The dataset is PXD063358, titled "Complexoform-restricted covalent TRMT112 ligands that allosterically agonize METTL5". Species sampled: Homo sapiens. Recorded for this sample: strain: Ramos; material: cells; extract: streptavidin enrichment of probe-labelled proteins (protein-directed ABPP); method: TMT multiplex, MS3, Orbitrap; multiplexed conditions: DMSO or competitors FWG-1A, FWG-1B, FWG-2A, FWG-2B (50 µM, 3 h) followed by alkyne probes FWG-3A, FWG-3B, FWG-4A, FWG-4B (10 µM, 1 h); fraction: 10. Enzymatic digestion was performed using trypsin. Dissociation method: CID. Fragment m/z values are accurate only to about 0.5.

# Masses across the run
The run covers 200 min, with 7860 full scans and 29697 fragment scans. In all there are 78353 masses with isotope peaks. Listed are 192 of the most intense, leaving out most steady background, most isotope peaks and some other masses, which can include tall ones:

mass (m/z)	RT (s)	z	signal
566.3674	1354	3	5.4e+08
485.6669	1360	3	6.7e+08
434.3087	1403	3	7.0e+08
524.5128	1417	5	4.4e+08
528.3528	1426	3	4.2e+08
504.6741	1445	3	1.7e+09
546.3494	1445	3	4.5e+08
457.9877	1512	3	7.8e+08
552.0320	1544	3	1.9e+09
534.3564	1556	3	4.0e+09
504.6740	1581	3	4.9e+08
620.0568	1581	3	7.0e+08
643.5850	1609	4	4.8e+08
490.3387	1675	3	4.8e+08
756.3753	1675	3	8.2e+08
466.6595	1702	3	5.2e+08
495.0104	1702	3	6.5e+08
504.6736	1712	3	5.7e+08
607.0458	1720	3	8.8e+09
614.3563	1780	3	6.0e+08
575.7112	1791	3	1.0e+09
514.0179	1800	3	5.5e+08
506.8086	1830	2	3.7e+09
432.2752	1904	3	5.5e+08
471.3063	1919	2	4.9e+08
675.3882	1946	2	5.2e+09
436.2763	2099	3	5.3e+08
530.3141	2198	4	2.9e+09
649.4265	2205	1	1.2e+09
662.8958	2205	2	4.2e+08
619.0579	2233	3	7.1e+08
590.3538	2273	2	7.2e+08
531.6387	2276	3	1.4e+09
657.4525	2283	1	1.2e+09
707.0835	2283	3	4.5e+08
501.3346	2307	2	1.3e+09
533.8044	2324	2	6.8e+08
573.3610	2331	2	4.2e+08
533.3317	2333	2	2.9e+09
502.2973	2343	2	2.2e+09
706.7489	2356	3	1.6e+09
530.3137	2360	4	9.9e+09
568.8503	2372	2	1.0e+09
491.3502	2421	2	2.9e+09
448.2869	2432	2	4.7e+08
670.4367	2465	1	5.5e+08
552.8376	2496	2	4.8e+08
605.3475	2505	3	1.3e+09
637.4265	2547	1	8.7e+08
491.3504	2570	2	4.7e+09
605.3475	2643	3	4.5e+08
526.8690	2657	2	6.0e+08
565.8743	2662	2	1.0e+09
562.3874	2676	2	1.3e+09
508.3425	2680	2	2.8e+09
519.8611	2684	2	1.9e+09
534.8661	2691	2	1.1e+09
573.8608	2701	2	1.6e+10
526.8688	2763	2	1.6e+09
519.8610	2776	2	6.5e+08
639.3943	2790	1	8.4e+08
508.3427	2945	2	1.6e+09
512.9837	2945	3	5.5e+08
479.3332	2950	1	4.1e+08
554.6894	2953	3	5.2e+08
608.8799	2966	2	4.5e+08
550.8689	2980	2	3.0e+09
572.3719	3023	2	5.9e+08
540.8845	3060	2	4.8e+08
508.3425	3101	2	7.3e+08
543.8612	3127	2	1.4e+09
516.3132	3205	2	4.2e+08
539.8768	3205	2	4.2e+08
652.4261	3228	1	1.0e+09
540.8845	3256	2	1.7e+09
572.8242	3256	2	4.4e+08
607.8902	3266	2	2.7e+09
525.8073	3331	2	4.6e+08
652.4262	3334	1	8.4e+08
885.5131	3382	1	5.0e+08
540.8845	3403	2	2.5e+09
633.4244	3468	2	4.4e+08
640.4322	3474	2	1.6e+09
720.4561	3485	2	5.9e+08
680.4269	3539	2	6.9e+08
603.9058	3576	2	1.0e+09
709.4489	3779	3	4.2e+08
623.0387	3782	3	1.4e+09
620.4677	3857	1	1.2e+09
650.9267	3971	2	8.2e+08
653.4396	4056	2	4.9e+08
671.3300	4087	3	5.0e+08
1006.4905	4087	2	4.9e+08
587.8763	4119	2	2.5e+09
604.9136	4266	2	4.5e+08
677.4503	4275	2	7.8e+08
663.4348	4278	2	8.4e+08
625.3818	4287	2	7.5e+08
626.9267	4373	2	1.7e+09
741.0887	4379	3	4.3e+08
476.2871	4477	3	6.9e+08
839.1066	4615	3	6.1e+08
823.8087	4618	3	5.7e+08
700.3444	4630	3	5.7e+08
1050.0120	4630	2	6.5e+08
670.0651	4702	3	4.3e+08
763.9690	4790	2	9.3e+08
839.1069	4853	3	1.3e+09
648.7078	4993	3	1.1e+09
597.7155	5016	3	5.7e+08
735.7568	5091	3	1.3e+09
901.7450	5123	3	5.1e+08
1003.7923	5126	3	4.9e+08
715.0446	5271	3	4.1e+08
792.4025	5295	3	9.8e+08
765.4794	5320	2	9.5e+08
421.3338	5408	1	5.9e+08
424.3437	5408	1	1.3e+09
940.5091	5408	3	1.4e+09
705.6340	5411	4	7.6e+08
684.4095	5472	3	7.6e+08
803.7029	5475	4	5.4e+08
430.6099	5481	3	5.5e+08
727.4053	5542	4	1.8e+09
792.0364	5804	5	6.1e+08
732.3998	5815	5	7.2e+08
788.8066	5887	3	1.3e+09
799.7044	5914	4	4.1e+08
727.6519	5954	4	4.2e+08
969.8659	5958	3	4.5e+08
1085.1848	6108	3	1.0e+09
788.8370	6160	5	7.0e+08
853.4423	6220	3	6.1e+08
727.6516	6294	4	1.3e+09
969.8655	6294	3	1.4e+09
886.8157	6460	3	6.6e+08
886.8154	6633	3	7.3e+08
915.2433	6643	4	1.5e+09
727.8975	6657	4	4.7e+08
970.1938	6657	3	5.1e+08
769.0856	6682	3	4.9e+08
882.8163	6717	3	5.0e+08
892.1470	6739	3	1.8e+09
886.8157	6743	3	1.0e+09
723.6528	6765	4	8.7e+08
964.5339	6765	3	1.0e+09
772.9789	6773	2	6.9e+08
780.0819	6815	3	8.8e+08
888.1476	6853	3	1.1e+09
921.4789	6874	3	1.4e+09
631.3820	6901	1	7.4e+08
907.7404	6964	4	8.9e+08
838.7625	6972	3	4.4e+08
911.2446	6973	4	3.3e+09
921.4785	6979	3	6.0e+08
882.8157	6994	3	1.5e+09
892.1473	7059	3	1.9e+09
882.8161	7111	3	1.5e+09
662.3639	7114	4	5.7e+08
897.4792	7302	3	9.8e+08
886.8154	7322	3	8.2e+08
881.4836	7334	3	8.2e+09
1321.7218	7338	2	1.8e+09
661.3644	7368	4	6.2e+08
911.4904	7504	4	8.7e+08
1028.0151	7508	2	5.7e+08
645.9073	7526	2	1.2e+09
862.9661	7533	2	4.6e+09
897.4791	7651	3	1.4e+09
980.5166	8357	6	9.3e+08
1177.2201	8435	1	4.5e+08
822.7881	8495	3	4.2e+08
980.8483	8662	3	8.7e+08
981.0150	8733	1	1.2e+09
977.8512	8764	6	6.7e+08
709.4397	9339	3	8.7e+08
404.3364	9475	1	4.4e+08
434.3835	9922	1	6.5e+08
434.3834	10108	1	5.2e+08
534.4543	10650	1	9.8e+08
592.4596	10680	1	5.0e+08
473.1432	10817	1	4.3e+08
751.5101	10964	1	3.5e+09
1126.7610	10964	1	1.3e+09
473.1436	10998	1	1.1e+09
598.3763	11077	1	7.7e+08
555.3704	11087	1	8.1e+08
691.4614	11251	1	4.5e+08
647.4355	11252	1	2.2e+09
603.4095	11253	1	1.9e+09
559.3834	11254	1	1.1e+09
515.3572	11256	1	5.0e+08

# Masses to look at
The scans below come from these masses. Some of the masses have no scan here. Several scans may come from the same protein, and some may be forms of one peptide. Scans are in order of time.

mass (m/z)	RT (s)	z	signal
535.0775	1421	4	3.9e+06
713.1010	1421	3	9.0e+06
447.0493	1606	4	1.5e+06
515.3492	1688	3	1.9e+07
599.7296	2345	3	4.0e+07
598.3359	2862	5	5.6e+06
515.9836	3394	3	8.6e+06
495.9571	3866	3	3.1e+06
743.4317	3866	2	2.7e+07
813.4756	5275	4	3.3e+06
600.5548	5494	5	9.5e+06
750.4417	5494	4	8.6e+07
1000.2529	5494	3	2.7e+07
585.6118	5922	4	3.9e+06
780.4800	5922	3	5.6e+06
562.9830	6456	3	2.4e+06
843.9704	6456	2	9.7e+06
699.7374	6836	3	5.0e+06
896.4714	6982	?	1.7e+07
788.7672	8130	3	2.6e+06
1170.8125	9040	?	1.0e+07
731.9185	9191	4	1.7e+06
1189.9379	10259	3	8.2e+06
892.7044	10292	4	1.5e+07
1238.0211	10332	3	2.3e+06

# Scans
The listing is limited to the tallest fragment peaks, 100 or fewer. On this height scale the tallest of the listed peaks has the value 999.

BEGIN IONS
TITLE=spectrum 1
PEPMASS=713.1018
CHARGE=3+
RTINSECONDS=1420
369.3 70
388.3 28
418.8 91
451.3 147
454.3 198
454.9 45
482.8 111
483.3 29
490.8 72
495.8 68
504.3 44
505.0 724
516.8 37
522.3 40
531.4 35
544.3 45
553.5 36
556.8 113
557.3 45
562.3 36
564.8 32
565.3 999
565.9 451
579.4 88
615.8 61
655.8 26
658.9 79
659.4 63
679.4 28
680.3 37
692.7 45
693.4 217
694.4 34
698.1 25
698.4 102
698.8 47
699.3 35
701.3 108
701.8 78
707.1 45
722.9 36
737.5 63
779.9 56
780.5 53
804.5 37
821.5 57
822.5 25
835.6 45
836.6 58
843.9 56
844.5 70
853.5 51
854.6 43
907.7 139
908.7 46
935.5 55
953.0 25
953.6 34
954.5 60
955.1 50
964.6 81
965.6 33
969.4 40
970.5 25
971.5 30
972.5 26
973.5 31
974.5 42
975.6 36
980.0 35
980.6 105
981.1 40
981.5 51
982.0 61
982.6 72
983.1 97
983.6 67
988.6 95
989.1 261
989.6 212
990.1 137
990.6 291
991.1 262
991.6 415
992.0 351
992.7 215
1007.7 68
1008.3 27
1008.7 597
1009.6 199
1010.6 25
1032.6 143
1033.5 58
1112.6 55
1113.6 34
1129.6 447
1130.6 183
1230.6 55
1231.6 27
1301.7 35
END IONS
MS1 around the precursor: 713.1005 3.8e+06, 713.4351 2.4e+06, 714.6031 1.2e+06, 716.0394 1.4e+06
Identified fragments:
* 565.3 = y7++
* 505.0 = b4++
* 1008.7 = b4
* 1129.6 = y7
* 991.6 = b4-NH3
* 990.6 = b4-H2O
* 693.4 = y3
* 1009.6 = b4 M+1
* 454.3 = b3++
* 1130.6 = y7 M+1
* 451.3 = y1
* 1032.6 = y6
* 907.7 = b3
* 701.3 = y10++
* 418.8 = b2++
* 579.4 = y2
* 658.9 = b7++
* 737.5 = b1
* 615.8 = y8++
* 836.6 = b2
* 1033.5 = y6 M+1
* 821.5 = y4
* 935.5 = y5
* 1230.6 = y8
* 908.7 = b3 M+1
* 804.5 = y4-NH3
* 516.8 = y6++
* 722.9 = b8++
* 562.3 = y2-NH3
* 1301.7 = y9
* 694.4 = y3 M+1
* 1231.6 = y8 M+1
* 822.5 = y4 M+1
Likeliest peptide: (+304.21)-K(+304.21)VATPPNQNQK(+304.21)
Est. probability: 0.99
Not ruled out: nothing close

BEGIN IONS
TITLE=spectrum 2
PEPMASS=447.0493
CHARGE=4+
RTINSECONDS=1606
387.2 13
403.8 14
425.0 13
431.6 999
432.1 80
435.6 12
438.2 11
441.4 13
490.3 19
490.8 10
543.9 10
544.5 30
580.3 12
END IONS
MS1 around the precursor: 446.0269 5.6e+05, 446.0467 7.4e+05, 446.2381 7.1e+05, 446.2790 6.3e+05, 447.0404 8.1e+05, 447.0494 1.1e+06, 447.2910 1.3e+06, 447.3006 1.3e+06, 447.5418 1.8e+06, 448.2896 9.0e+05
Identified fragments: no ion series assigned
Likeliest peptide: not identified

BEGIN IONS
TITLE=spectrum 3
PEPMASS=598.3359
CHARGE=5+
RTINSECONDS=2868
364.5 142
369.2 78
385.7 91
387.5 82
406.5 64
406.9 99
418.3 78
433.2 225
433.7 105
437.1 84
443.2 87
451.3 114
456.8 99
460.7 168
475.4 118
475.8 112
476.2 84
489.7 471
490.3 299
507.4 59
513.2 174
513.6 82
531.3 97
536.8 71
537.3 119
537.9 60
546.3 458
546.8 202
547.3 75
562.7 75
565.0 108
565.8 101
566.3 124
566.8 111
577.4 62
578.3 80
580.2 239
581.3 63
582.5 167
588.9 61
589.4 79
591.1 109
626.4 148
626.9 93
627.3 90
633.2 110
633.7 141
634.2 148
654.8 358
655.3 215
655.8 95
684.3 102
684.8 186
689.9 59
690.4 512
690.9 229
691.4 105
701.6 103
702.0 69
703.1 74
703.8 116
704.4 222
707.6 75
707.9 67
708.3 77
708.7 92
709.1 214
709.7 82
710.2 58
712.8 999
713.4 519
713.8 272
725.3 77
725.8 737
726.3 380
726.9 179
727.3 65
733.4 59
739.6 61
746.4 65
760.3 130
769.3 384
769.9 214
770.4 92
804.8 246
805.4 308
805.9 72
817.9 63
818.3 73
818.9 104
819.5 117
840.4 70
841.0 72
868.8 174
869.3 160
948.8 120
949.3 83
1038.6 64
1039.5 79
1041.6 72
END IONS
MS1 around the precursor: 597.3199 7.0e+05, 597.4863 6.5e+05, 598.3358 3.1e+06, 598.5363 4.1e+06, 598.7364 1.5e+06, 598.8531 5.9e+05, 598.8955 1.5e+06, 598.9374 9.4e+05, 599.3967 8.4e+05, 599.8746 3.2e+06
Identified fragments:
* 712.8 = y9++
* 725.8 = b8++
* 690.4 = b7++
* 489.7 = b3++
* 546.3 = b4++
* 769.3 = y10++
* 654.8 = b6++
* 805.4 = y11++
* 868.8 = y13++
* 949.3 = y14++
* 840.4 = y12++
Likeliest peptide: (+304.21)-K(+304.21)QLLC(+57.02)GAAIGTHEDDK(+304.21)YR
Est. probability: 0.99
Not ruled out: nothing close

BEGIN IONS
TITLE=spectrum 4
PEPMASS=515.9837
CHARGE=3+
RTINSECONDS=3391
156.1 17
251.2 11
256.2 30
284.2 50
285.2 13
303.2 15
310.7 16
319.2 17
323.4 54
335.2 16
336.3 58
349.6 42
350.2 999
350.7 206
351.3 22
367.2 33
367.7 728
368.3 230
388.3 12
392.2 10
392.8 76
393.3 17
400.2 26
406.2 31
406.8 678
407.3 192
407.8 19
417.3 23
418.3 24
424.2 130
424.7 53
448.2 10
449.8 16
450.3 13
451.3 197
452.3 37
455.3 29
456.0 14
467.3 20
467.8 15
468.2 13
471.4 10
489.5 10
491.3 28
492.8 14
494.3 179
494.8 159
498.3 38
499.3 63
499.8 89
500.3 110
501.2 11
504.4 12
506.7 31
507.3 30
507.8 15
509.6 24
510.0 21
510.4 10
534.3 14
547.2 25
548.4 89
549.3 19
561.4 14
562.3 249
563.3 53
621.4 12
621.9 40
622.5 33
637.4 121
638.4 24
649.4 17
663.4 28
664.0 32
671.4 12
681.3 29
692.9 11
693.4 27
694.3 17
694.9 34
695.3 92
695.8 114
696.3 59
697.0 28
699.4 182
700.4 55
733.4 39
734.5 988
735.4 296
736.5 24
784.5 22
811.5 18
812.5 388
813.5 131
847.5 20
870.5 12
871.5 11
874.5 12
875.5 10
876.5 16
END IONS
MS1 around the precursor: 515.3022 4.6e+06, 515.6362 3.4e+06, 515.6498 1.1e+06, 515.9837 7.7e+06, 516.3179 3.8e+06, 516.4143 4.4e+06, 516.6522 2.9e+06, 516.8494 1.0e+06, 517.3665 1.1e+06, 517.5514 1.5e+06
Identified fragments:
* 350.2 = b4++
* 734.5 = y3
* 367.7 = y3++
* 406.8 = b5++
* 812.5 = b5
* 735.4 = y3 M+1
* 562.3 = b3
* 451.3 = y1
* 699.4 = b4
* 813.5 = b5 M+1
* 424.2 = y4++
* 637.4 = y2
* 548.4 = b7++
* 700.4 = b4 M+1
* 563.3 = b3 M+1
* 452.3 = y1 M+1
* 455.3 = b6++
* 491.3 = b2
* 638.4 = y2 M+1
Likeliest peptide: (+304.21)-SVAHLPWK(+304.21)
Est. probability: 0.99
Not ruled out: nothing close

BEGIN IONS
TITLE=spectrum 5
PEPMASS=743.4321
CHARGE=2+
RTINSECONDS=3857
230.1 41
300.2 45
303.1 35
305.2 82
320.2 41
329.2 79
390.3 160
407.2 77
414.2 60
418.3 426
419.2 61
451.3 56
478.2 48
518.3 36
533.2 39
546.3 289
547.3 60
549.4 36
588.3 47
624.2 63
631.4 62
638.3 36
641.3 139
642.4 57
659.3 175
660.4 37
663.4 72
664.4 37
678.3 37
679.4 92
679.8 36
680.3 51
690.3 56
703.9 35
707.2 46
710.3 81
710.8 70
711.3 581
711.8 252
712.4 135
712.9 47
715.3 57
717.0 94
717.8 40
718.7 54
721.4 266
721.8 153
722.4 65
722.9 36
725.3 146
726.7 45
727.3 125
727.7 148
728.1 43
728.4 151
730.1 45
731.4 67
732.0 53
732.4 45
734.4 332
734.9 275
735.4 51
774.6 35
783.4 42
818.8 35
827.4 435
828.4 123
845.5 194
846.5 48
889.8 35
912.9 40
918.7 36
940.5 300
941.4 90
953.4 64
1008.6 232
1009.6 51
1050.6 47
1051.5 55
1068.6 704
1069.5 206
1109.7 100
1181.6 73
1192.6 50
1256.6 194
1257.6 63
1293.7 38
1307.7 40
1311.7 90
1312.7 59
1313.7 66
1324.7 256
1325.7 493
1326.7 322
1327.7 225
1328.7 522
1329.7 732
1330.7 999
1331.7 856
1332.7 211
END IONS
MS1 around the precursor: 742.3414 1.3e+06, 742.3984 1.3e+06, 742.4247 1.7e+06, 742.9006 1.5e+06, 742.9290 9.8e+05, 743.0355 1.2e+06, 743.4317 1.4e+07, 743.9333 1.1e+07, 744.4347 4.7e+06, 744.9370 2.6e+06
Identified fragments:
* 1068.6 = y9
* 827.4 = y7
* 418.3 = b1
* 734.4 = parent-H2O++
* 940.5 = y8
* 546.3 = b2
* 1008.6 = b6
* 1069.5 = y9 M+1
* 845.5 = b5
* 659.3 = b3
* 390.3 = a1
* 728.4 = b4-H2O
* 641.3 = y5
* 828.4 = y7 M+1
* 1109.7 = b7
* 1311.7 = b9
* 941.4 = y8 M+1
* 631.4 = a3
* 419.2 = b1 M+1
* 414.2 = y7++
* 547.3 = b2 M+1
* 1312.7 = b9 M+1
* 1009.6 = b6 M+1
* 1192.6 = b8-H2O
* 478.2 = y4
* 846.5 = b5 M+1
* 1050.6 = y9-H2O
* 1293.7 = b9-H2O
* 660.4 = b3 M+1
* 518.3 = a2
Likeliest peptide: (+304.21)-LQLSVYTTTR
Est. probability: 0.99
Not ruled out: nothing close

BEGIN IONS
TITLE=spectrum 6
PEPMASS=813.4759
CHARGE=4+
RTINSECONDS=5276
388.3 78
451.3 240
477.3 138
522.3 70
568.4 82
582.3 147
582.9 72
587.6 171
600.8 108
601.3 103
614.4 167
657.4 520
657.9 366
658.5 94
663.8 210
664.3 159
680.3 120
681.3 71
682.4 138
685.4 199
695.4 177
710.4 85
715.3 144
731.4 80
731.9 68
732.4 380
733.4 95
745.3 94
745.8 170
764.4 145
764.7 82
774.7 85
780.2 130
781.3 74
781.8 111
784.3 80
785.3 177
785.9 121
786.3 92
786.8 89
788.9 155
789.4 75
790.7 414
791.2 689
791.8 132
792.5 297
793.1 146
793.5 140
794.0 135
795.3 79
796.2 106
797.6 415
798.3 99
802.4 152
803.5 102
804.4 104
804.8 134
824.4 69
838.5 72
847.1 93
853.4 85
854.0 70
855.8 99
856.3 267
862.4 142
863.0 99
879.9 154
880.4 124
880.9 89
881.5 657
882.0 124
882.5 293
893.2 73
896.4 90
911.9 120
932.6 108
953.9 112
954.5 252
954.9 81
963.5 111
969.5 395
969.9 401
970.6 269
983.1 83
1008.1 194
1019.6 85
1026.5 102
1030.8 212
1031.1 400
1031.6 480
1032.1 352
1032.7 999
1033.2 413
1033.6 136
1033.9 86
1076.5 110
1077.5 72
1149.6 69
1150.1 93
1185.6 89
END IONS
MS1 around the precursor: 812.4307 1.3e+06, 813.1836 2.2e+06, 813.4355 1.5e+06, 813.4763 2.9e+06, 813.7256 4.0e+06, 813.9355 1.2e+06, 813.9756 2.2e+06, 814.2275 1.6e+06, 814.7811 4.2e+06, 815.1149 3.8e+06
Identified fragments:
* 1032.7 = b4-H2O
* 791.2 = b12+++
* 881.5 = y5
* 657.4 = y6++
* 969.9 = b11++
* 451.3 = y1
* 685.4 = y3
* 614.4 = y2
* 788.9 = b8++
* 764.4 = y8++
* 862.4 = b9++
* 911.9 = b10++
* 1185.6 = b12++
* 784.3 = y4
* 838.5 = y9++
* 1149.6 = y14++
Likeliest peptide: (+304.21)-SEK(+304.21)PLYYSFVDK(+304.21)PVAYK(+304.21)
Est. probability: 0.99
Not ruled out: nothing close

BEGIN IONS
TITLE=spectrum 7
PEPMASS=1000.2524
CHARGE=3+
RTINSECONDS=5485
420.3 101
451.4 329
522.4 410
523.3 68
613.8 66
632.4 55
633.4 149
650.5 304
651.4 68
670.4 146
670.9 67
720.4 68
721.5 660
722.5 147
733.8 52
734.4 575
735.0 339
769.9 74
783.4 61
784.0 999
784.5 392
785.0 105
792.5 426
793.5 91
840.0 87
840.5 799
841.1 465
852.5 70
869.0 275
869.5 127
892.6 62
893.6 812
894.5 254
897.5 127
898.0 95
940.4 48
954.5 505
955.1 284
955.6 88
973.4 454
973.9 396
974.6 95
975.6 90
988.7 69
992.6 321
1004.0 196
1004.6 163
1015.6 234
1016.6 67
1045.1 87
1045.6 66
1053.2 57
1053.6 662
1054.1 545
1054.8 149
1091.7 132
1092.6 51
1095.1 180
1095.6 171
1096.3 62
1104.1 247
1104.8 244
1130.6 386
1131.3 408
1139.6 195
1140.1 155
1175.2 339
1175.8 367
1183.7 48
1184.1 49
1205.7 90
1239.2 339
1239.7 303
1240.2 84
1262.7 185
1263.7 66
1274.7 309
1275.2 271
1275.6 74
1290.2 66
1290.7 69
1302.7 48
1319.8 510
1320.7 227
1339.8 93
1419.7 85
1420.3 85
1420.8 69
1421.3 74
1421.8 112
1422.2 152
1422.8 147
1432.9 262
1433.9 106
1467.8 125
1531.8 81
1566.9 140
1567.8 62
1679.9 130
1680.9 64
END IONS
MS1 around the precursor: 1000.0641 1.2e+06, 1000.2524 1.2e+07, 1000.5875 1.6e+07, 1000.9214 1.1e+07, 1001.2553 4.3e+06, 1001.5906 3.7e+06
Identified fragments:
* 784.0 = b8++
* 893.6 = y6
* 840.5 = b9++
* 1053.6 = b14++
* 721.5 = y4
* 734.4 = b7++
* 1319.8 = y11
* 954.5 = b12++
* 792.5 = y5
* 522.4 = y2
* 1175.2 = b17++
* 1239.2 = b18++
* 451.4 = y1
* 992.6 = y7
* 1274.7 = b19++
* 650.5 = y3
* 869.0 = b10++
* 1432.9 = y12
* 894.5 = y6 M+1
* 1104.1 = b15++
* 1015.6 = b3
* 1320.7 = y11 M+1
* 1004.0 = b13++
* 1139.6 = b16++
* 1262.7 = y10
* 633.4 = y3-NH3
* 722.5 = y4 M+1
* 670.4 = b6++
* 1566.9 = b8
* 1091.7 = y8
* 1679.9 = b9
* 897.5 = b11++
* 1467.8 = b7
* 1433.9 = y12 M+1
* 420.3 = b1
* 1339.8 = b6
* 793.5 = y5 M+1
* 1205.7 = y9
* 1531.8 = y13
* 852.5 = b2
* 523.3 = y2 M+1
* 1016.6 = b3 M+1
* 613.8 = b5++
* 1263.7 = y10 M+1
* 1290.2 = y19++
* 1680.9 = b9 M+1
* 1567.8 = b8 M+1
* 1092.6 = y8 M+1
* 1302.7 = y11-NH3
Likeliest peptide: (+304.21)-DK(+304.21)YPNLQVIGGNVVTAAQAK(+304.21)
Est. probability: 0.99
Not ruled out: nothing close

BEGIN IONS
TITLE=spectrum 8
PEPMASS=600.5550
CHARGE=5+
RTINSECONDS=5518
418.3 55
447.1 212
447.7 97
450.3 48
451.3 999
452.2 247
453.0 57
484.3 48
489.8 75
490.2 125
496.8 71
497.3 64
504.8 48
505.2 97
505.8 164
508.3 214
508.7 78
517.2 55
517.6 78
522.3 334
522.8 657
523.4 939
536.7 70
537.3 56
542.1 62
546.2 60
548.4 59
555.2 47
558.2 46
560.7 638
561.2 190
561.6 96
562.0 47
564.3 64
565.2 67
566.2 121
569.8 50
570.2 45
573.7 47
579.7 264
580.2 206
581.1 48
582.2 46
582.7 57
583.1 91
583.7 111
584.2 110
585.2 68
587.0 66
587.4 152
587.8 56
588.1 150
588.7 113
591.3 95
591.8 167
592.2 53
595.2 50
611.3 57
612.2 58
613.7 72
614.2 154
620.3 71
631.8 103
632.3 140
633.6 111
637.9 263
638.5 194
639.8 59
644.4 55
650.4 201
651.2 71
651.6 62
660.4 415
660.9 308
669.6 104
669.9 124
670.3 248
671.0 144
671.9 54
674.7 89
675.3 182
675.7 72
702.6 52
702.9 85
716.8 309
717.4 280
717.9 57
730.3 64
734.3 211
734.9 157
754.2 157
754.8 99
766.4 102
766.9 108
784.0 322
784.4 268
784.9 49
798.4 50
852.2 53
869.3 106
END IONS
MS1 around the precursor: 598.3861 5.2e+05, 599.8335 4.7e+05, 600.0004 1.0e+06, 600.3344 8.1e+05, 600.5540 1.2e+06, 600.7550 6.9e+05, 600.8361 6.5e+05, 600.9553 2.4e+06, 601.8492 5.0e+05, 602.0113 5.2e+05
The same neutral mass as scan 7, in a different charge state. The peaks in common include that scan's b8++, b10++, y1, y2 and y3.
Identified fragments:
* 451.3 = y1
* 660.4 = y11++
* 522.3 = y2
* 784.0 = b8++
* 716.8 = y12++
* 452.2 = y1 M+1
* 650.4 = y3
* 869.3 = b10++
* 631.8 = y10++
* 766.4 = y13++
* 651.2 = y3 M+1
Likeliest peptide: (+304.21)-DK(+304.21)YPNLQVIGGNVVTAAQAK(+304.21)
Est. probability: 0.99
Not ruled out: nothing close

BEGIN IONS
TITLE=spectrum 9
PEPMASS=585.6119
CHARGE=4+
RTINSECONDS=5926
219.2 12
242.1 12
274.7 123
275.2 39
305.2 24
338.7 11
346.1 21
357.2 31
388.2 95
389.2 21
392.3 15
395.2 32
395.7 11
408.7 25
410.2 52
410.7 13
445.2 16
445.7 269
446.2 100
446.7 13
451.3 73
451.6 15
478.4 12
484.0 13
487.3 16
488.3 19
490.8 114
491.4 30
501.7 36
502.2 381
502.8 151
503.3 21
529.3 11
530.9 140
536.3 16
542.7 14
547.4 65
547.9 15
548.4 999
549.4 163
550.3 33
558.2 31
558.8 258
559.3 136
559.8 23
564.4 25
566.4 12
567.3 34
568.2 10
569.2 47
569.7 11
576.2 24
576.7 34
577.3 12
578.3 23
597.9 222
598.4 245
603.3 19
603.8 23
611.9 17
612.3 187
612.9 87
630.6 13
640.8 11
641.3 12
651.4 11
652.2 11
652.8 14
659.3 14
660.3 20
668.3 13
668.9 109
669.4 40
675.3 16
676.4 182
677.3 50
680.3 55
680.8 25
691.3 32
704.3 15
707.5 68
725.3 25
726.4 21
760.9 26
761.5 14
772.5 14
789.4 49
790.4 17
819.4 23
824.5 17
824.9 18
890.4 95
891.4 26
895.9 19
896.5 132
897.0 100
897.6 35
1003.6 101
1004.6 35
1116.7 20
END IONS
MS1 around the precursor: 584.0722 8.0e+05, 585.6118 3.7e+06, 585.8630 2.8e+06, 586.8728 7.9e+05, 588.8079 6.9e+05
Identified fragments:
* 548.4 = y2
* 502.2 = b6++
* 445.7 = b5++
* 558.8 = b7++
* 612.3 = y5++
* 549.4 = y2 M+1
* 896.5 = b10++
* 274.7 = y2++
* 490.8 = y3++
* 668.9 = y6++
* 1003.6 = b6
* 890.4 = b5
* 451.3 = y1
* 1004.6 = b6 M+1
* 691.3 = b3
* 760.9 = y8++
* 891.4 = b5 M+1
* 819.4 = b4
* 578.3 = b2
* 1116.7 = b7
Likeliest peptide: (+304.21)-IC(+57.02)IQAILQDK(+304.21)PK(+304.21)
Est. probability: 0.99
Not ruled out: nothing close

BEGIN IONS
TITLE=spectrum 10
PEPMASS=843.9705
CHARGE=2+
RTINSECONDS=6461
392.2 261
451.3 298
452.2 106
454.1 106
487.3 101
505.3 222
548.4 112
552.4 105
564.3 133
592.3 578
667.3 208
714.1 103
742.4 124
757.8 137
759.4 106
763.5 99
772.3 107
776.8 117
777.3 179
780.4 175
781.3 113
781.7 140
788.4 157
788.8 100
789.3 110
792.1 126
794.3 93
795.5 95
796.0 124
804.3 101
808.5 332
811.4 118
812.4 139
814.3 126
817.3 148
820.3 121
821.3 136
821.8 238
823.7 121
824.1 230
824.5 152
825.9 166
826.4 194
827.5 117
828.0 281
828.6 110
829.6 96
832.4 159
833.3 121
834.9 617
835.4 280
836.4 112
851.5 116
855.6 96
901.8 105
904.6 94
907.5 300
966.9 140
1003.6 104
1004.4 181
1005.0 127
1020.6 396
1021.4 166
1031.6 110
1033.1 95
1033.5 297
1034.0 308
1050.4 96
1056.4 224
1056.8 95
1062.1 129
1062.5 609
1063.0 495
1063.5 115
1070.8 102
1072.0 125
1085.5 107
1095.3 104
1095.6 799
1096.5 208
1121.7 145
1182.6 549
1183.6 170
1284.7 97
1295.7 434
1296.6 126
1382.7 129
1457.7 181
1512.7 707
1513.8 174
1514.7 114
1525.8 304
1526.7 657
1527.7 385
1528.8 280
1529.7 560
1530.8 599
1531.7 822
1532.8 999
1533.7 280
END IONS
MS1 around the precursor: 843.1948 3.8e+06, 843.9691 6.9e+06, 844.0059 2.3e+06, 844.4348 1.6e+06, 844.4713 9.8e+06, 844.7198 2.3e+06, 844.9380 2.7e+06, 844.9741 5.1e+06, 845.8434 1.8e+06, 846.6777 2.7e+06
Identified fragments:
* 1095.6 = y9
* 1512.7 = b11
* 834.9 = parent-H2O++
* 592.3 = b3
* 1182.6 = y10
* 1295.7 = y11
* 1020.6 = b7
* 808.5 = a5
* 907.5 = b6
* 392.2 = b1
* 505.3 = b2
* 667.3 = y5
* 1096.5 = y9 M+1
* 780.4 = y6
* 1513.8 = b11 M+1
* 1183.6 = y10 M+1
* 1021.4 = b7 M+1
* 1121.7 = b8
* 564.3 = a3
* 1296.6 = y11 M+1
* 851.5 = y7
* 781.3 = y6 M+1
* 487.3 = b2-H2O
* 1284.7 = b9
Likeliest peptide: (+304.21)-SLSPFAITYLDR
Est. probability: 0.99
Not ruled out: nothing close

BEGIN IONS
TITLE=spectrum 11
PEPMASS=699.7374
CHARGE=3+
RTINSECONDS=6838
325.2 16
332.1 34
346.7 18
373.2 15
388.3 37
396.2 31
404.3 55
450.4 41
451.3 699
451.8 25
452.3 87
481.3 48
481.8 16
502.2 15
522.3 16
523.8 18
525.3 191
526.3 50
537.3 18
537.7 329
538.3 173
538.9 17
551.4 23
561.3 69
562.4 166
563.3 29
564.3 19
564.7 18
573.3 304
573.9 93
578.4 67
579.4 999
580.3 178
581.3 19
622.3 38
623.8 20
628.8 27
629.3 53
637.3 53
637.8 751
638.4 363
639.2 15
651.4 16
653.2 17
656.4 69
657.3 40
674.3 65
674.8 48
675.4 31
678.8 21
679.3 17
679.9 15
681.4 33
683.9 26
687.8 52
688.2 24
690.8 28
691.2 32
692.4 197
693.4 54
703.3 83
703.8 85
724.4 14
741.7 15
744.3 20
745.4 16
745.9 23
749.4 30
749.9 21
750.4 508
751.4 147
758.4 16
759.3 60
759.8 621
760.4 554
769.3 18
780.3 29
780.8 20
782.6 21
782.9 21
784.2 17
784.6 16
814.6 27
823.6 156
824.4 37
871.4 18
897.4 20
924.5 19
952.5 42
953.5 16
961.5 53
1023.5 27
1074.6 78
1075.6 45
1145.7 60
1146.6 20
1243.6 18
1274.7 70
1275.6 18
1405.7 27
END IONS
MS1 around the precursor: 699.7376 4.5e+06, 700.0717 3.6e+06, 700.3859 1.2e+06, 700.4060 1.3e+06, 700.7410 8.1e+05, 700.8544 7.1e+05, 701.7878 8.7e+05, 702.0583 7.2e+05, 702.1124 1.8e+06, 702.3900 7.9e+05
Identified fragments:
* 579.4 = y2
* 637.8 = b9++
* 451.3 = y1
* 759.8 = b11++
* 750.4 = b4
* 537.7 = b7++
* 573.3 = b8++
* 692.4 = y3
* 580.3 = y2 M+1
* 562.4 = y2-NH3
* 823.6 = y4
* 751.4 = b4 M+1
* 703.8 = b10++
* 1074.6 = b7
* 1274.7 = b9
* 674.3 = y9++
* 1145.7 = b8
* 404.3 = b1
* 693.4 = y3 M+1
* 961.5 = b6
* 481.3 = b6++
* 1075.6 = b7 M+1
* 952.5 = y5
* 622.3 = b3
* 824.4 = y4 M+1
* 563.3 = y2-NH3 M+1
* 1405.7 = b10
* 1023.5 = y6
* 551.4 = b2
* 1146.6 = b8 M+1
* 1275.6 = b9 M+1
* 953.5 = y5 M+1
Likeliest peptide: (+304.21)-VFAQPNLAEMIQK(+304.21)
Est. probability: 0.99
Not ruled out: nothing close

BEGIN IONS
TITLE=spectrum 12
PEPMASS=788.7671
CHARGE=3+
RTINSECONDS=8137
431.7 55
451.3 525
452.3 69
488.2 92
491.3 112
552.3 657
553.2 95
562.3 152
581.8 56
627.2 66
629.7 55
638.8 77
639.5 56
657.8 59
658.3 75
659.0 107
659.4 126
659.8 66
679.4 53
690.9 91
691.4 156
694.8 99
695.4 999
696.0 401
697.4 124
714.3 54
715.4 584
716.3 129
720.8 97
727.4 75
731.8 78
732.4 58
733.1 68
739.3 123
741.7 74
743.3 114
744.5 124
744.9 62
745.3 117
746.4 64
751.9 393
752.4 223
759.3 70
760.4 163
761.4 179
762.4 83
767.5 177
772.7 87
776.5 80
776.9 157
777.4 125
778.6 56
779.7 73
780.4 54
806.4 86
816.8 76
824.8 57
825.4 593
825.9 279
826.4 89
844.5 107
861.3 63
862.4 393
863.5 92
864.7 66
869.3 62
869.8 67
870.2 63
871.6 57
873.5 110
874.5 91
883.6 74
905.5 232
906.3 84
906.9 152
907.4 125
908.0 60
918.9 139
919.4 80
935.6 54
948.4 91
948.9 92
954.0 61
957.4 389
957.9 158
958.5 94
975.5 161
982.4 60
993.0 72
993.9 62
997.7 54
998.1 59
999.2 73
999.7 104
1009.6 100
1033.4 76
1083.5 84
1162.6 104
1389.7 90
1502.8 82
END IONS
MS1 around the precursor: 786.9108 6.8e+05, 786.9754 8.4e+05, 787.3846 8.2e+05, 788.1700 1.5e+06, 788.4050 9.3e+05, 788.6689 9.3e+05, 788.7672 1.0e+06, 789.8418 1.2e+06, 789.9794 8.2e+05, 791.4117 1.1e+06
Identified fragments:
* 695.4 = b9++
* 552.3 = y2
* 825.4 = b11++
* 715.4 = y3
* 451.3 = y1
* 751.9 = b10++
* 862.4 = y4
* 957.4 = b13++
* 905.5 = b5
* 975.5 = y5
* 906.9 = b12++
* 562.3 = b2
* 716.3 = y3 M+1
* 659.4 = b3
* 697.4 = y3-H2O
* 491.3 = b1
* 844.5 = y4-H2O or y11-H2O++
* 1162.6 = b7
* 553.2 = y2 M+1
* 488.2 = y5++
* 863.5 = y4 M+1
* 948.4 = b13-H2O++
* 1389.7 = b9
* 806.4 = b4
* 906.3 = b5 M+1
* 1502.8 = b10
* 638.8 = b8++
* 1033.4 = b6
* 452.3 = y1 M+1
* 581.8 = b7++
* 431.7 = y4++
Likeliest peptide: (+304.21)-WAPFVQENLLM(+15.99)YTK(+304.21)
Est. probability: 0.99
Not ruled out: nothing close

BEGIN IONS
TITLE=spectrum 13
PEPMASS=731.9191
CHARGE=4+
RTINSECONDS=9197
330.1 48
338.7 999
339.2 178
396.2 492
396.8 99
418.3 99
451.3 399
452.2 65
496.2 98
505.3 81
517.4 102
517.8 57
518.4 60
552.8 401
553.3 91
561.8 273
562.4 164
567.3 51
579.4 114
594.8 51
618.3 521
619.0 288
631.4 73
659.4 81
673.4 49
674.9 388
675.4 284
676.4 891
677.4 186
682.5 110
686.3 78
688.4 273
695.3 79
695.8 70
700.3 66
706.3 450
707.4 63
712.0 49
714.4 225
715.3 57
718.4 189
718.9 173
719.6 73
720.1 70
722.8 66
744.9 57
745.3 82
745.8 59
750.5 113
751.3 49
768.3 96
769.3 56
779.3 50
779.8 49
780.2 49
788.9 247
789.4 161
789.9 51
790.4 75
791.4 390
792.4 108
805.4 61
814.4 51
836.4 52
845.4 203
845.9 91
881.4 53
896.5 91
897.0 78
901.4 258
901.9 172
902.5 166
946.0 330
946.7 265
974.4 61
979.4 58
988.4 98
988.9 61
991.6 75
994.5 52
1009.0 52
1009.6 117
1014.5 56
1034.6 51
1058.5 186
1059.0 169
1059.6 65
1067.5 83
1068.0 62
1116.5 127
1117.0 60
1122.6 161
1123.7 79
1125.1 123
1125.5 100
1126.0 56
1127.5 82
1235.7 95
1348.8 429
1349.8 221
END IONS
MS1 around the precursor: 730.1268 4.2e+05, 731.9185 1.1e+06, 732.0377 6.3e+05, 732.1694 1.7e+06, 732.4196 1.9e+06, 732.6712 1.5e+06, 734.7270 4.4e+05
Identified fragments:
* 338.7 = y3++
* 676.4 = y3
* 396.2 = y4++
* 1348.8 = b9
* 451.3 = y1
* 791.4 = y4
* 674.9 = b9++
* 946.0 = b14++
* 688.4 = y10++
* 788.9 = y12++
* 1349.8 = b9 M+1
* 845.4 = y13++
* 718.4 = b10++
* 677.4 = y3 M+1
* 1058.5 = b17-H2O++
* 901.9 = y14++
* 1122.6 = b7
* 1125.1 = b18++
* 579.4 = y2
* 792.4 = y4 M+1
* 418.3 = b1
* 1235.7 = b8
* 896.5 = b13++
* 1067.5 = b17++
* 745.3 = y11++
* 659.4 = y3-NH3
* 1123.7 = b7 M+1
* 991.6 = b6-H2O
* 452.2 = y1 M+1
* 1034.6 = y7
Likeliest peptide: (+304.21)-IFTLETILISNNQVGSVDPQK(+304.21)
Est. probability: 0.99
Not ruled out: nothing close

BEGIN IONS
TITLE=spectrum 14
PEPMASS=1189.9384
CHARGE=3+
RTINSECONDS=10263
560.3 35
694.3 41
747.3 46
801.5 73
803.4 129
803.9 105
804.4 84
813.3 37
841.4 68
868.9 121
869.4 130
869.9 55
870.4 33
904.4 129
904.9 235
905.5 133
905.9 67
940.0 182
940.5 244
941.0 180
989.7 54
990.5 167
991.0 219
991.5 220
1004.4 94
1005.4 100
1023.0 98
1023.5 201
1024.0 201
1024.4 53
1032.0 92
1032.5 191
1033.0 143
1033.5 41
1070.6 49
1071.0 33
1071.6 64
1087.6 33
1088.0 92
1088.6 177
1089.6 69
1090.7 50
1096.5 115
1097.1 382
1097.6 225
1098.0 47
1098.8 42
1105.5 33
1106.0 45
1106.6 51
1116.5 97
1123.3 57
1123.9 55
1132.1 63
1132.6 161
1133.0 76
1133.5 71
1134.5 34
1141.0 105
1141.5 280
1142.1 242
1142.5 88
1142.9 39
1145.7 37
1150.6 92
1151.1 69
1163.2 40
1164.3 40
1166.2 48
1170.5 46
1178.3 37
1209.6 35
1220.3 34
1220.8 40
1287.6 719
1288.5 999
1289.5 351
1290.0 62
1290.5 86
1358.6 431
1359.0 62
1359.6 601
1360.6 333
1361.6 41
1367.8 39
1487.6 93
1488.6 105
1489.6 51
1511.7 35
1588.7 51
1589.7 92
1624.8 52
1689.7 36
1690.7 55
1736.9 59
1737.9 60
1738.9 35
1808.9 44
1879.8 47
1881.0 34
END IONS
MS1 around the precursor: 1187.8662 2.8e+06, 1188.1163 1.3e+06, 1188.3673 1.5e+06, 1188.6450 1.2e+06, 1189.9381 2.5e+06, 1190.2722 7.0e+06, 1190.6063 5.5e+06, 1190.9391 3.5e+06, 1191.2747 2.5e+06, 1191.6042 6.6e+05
Identified fragments:
* 1287.6 = y11
* 1358.6 = y12
* 1141.5 = b21++
* 940.5 = b17++
* 904.9 = b16++
* 991.0 = b18++
* 1088.6 = b9
* 868.9 = b15++
* 1096.5 = b20-H2O++
* 1488.6 = y13 M+1
* 1116.5 = y9-NH3
* 1004.4 = y8
* 1487.6 = y13
* 1032.0 = b19-H2O++
* 801.5 = b6
* 1089.6 = b9 M+1
* 841.4 = y7
* 1290.0 = y24++
* 1737.9 = b15 M+1
* 1736.9 = b15
* 989.7 = b8
* 1588.7 = y14
* 1070.6 = b9-H2O
* 694.3 = y6
* 1689.7 = y15
* 560.3 = b3
* 1105.5 = b20++
Likeliest peptide: (+304.21)-ALALGASTVMM(+15.99)GSLLAATTEAPGEYFFSDGIR
Est. probability: 0.50
Not ruled out: (+304.21)-ALALGASTVM(+15.99)MGSLLAATTEAPGEYFFSDGIR (0.40)

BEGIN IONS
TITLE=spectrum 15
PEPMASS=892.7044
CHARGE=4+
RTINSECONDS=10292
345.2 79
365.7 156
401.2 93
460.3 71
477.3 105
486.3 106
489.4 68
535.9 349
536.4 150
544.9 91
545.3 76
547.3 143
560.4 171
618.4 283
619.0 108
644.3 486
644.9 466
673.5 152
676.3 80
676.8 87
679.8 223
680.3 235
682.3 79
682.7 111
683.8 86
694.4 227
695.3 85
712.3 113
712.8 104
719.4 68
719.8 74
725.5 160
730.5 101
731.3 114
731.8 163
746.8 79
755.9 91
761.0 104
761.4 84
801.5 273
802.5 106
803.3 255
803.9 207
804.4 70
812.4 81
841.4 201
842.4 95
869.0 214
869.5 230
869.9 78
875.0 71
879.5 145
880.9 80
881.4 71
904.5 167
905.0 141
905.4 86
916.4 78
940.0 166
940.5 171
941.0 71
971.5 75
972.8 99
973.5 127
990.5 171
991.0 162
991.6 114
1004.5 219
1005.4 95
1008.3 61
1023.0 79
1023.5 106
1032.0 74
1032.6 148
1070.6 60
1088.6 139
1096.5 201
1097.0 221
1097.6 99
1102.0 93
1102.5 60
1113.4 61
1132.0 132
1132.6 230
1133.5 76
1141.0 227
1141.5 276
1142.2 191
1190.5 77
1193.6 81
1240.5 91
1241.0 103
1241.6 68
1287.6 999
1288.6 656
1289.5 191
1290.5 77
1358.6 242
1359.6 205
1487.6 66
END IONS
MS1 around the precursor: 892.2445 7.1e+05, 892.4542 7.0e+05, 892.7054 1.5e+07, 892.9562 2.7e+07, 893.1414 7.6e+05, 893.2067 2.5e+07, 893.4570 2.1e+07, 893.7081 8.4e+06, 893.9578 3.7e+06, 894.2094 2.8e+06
Identified fragments:
* 1287.6 = y11
* 1288.6 = y11 M+1
* 644.3 = y11++
* 801.5 = b6
* 1358.6 = y12
* 1141.0 = b21++
* 694.4 = y6
* 679.8 = y12++
* 1004.5 = y8
* 1359.6 = y12 M+1
* 841.4 = y7
* 940.5 = b17++
* 990.5 = b18++
* 560.4 = b3
* 904.5 = b16++
* 673.5 = b4
* 547.3 = y5
* 1088.6 = b9
* 973.5 = y18++
* 802.5 = b6 M+1
* 1241.0 = y23++
* 730.5 = b5
* 1005.4 = y8 M+1
* 842.4 = y7 M+1
* 1102.0 = y21++
* 695.3 = y6 M+1
* 676.3 = y6-H2O
* 880.9 = y16++
* 345.2 = y3
* 916.4 = y17++
* 1190.5 = y10
* 971.5 = b8-H2O
* 1032.0 = b19-H2O++
* 460.3 = y4
* 489.4 = b2
* 1487.6 = y13
* 1070.6 = b9-H2O
Likeliest peptide: (+304.21)-ALALGASTVM(+15.99)MGSLLAATTEAPGEYFFSDGIR
Est. probability: 0.85
Not ruled out: (+304.21)-ALALGASTVMM(+15.99)GSLLAATTEAPGEYFFSDGIR (0.15)

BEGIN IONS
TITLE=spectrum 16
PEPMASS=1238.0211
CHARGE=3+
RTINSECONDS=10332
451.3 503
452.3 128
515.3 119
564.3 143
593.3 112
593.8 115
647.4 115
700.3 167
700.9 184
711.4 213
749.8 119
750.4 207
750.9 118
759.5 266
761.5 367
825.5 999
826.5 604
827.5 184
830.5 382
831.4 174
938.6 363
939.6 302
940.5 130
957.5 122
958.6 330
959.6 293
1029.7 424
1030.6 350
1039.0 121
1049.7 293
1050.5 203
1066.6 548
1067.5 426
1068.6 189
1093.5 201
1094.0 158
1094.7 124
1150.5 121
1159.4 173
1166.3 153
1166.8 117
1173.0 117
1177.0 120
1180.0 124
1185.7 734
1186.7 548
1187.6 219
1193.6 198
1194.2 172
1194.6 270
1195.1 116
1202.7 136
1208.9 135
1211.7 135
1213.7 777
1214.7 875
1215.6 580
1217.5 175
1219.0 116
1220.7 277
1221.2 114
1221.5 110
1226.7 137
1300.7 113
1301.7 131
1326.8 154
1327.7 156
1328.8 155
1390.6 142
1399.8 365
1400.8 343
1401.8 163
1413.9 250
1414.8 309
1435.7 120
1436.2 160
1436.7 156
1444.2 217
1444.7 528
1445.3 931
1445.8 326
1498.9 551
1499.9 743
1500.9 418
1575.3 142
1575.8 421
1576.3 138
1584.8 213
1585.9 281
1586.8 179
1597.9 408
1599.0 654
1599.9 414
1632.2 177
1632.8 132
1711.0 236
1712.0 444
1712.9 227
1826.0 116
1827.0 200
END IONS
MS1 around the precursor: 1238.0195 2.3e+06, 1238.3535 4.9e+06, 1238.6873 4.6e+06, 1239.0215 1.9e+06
Identified fragments:
* 825.5 = y4
* 1213.7 = y7
* 1185.7 = b9
* 826.5 = y4 M+1
* 1498.9 = b12
* 1066.6 = y6
* 1186.7 = b9 M+1
* 1444.7 = b25++
* 451.3 = y1
* 1067.5 = y6 M+1
* 1029.7 = b7
* 1597.9 = b13
* 830.5 = b5
* 1399.8 = b11
* 938.6 = y5
* 1030.6 = b7 M+1
* 1400.8 = b11 M+1
* 958.6 = b6
* 759.5 = b4
* 1413.9 = y9
* 1711.0 = b14
* 1712.9 = y12
* 1584.8 = y11
* 711.4 = y3
* 1193.6 = b21++
* 831.4 = b5 M+1
* 1327.7 = y8 M+1
* 1326.8 = y8
* 564.3 = y2
* 1575.3 = b27++
* 452.3 = y1 M+1
* 957.5 = b16++
* 515.3 = b2-H2O or b7++
* 1826.0 = b15
* 1300.7 = b10
Likeliest peptide: (+304.21)-LDLLAQAGVDVVVLDSSQGNSIFQINM(+15.99)IK(+304.21)
Est. probability: 0.99
Not ruled out: nothing close

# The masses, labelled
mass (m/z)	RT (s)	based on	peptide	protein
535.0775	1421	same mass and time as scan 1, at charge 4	(+304.21)-K(+304.21)VATPPNQNQK(+304.21)	TMEM214
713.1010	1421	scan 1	(+304.21)-K(+304.21)VATPPNQNQK(+304.21)	TMEM214
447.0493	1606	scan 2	unknown	-
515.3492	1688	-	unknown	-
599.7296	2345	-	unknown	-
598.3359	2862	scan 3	(+304.21)-K(+304.21)QLLC(+57.02)GAAIGTHEDDK(+304.21)YR	IMPDH2
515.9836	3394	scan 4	(+304.21)-SVAHLPWK(+304.21)	CLPTM1L
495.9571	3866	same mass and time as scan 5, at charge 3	(+304.21)-LQLSVYTTTR	CLPTM1L
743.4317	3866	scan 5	(+304.21)-LQLSVYTTTR	CLPTM1L
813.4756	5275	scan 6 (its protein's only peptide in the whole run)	(+304.21)-SEK(+304.21)PLYYSFVDK(+304.21)PVAYK(+304.21)	TAF1B (rests on one peptide)
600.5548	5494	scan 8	(+304.21)-DK(+304.21)YPNLQVIGGNVVTAAQAK(+304.21)	IMPDH2
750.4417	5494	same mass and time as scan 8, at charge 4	(+304.21)-DK(+304.21)YPNLQVIGGNVVTAAQAK(+304.21)	IMPDH2
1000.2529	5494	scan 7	(+304.21)-DK(+304.21)YPNLQVIGGNVVTAAQAK(+304.21)	IMPDH2
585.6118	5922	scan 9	(+304.21)-IC(+57.02)IQAILQDK(+304.21)PK(+304.21)	TMEM214
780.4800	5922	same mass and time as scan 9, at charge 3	(+304.21)-IC(+57.02)IQAILQDK(+304.21)PK(+304.21)	TMEM214
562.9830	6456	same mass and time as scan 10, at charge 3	(+304.21)-SLSPFAITYLDR	TMEM214
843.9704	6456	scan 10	(+304.21)-SLSPFAITYLDR	TMEM214
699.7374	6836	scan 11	(+304.21)-VFAQPNLAEMIQK(+304.21)	SMPD4
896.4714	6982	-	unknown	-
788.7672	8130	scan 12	(+304.21)-WAPFVQENLLM(+15.99)YTK(+304.21)	SMPD4
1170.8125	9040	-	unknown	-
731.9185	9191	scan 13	(+304.21)-IFTLETILISNNQVGSVDPQK(+304.21)	LRRC40
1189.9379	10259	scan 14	(+304.21)-ALALGASTVMM(+15.99)GSLLAATTEAPGEYFFSDGIR (site uncertain)	IMPDH2
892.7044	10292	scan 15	(+304.21)-ALALGASTVM(+15.99)MGSLLAATTEAPGEYFFSDGIR (site uncertain)	IMPDH2
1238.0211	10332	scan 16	(+304.21)-LDLLAQAGVDVVVLDSSQGNSIFQINM(+15.99)IK(+304.21)	IMPDH2

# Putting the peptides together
- Scans 1, 9 and 10: 3 peptides of Transmembrane protein 214 (TMEM214, Q6NUQ4). These scans cover residues 94-104, 221-232 and 289-300 of its 689 residues.
- Scans 3, 7, 8, 14, 15 and 16: 4 peptides of Inosine-5'-monophosphate dehydrogenase 2 (IMPDH2, P12268). These scans cover residues 242-288, 292-311 and 376-407 of its 514 residues.
- Scans 4 and 5: 2 peptides of Lipid scramblase CLPTM1L (CLPTM1L, Q96KA5). These scans cover residues 53-62 and 460-467 of its 538 residues.
- Scans 11 and 12: 2 peptides of Sphingomyelin phosphodiesterase 4 (SMPD4, Q9NXE4). These scans cover residues 469-482 and 511-523 of its 866 residues.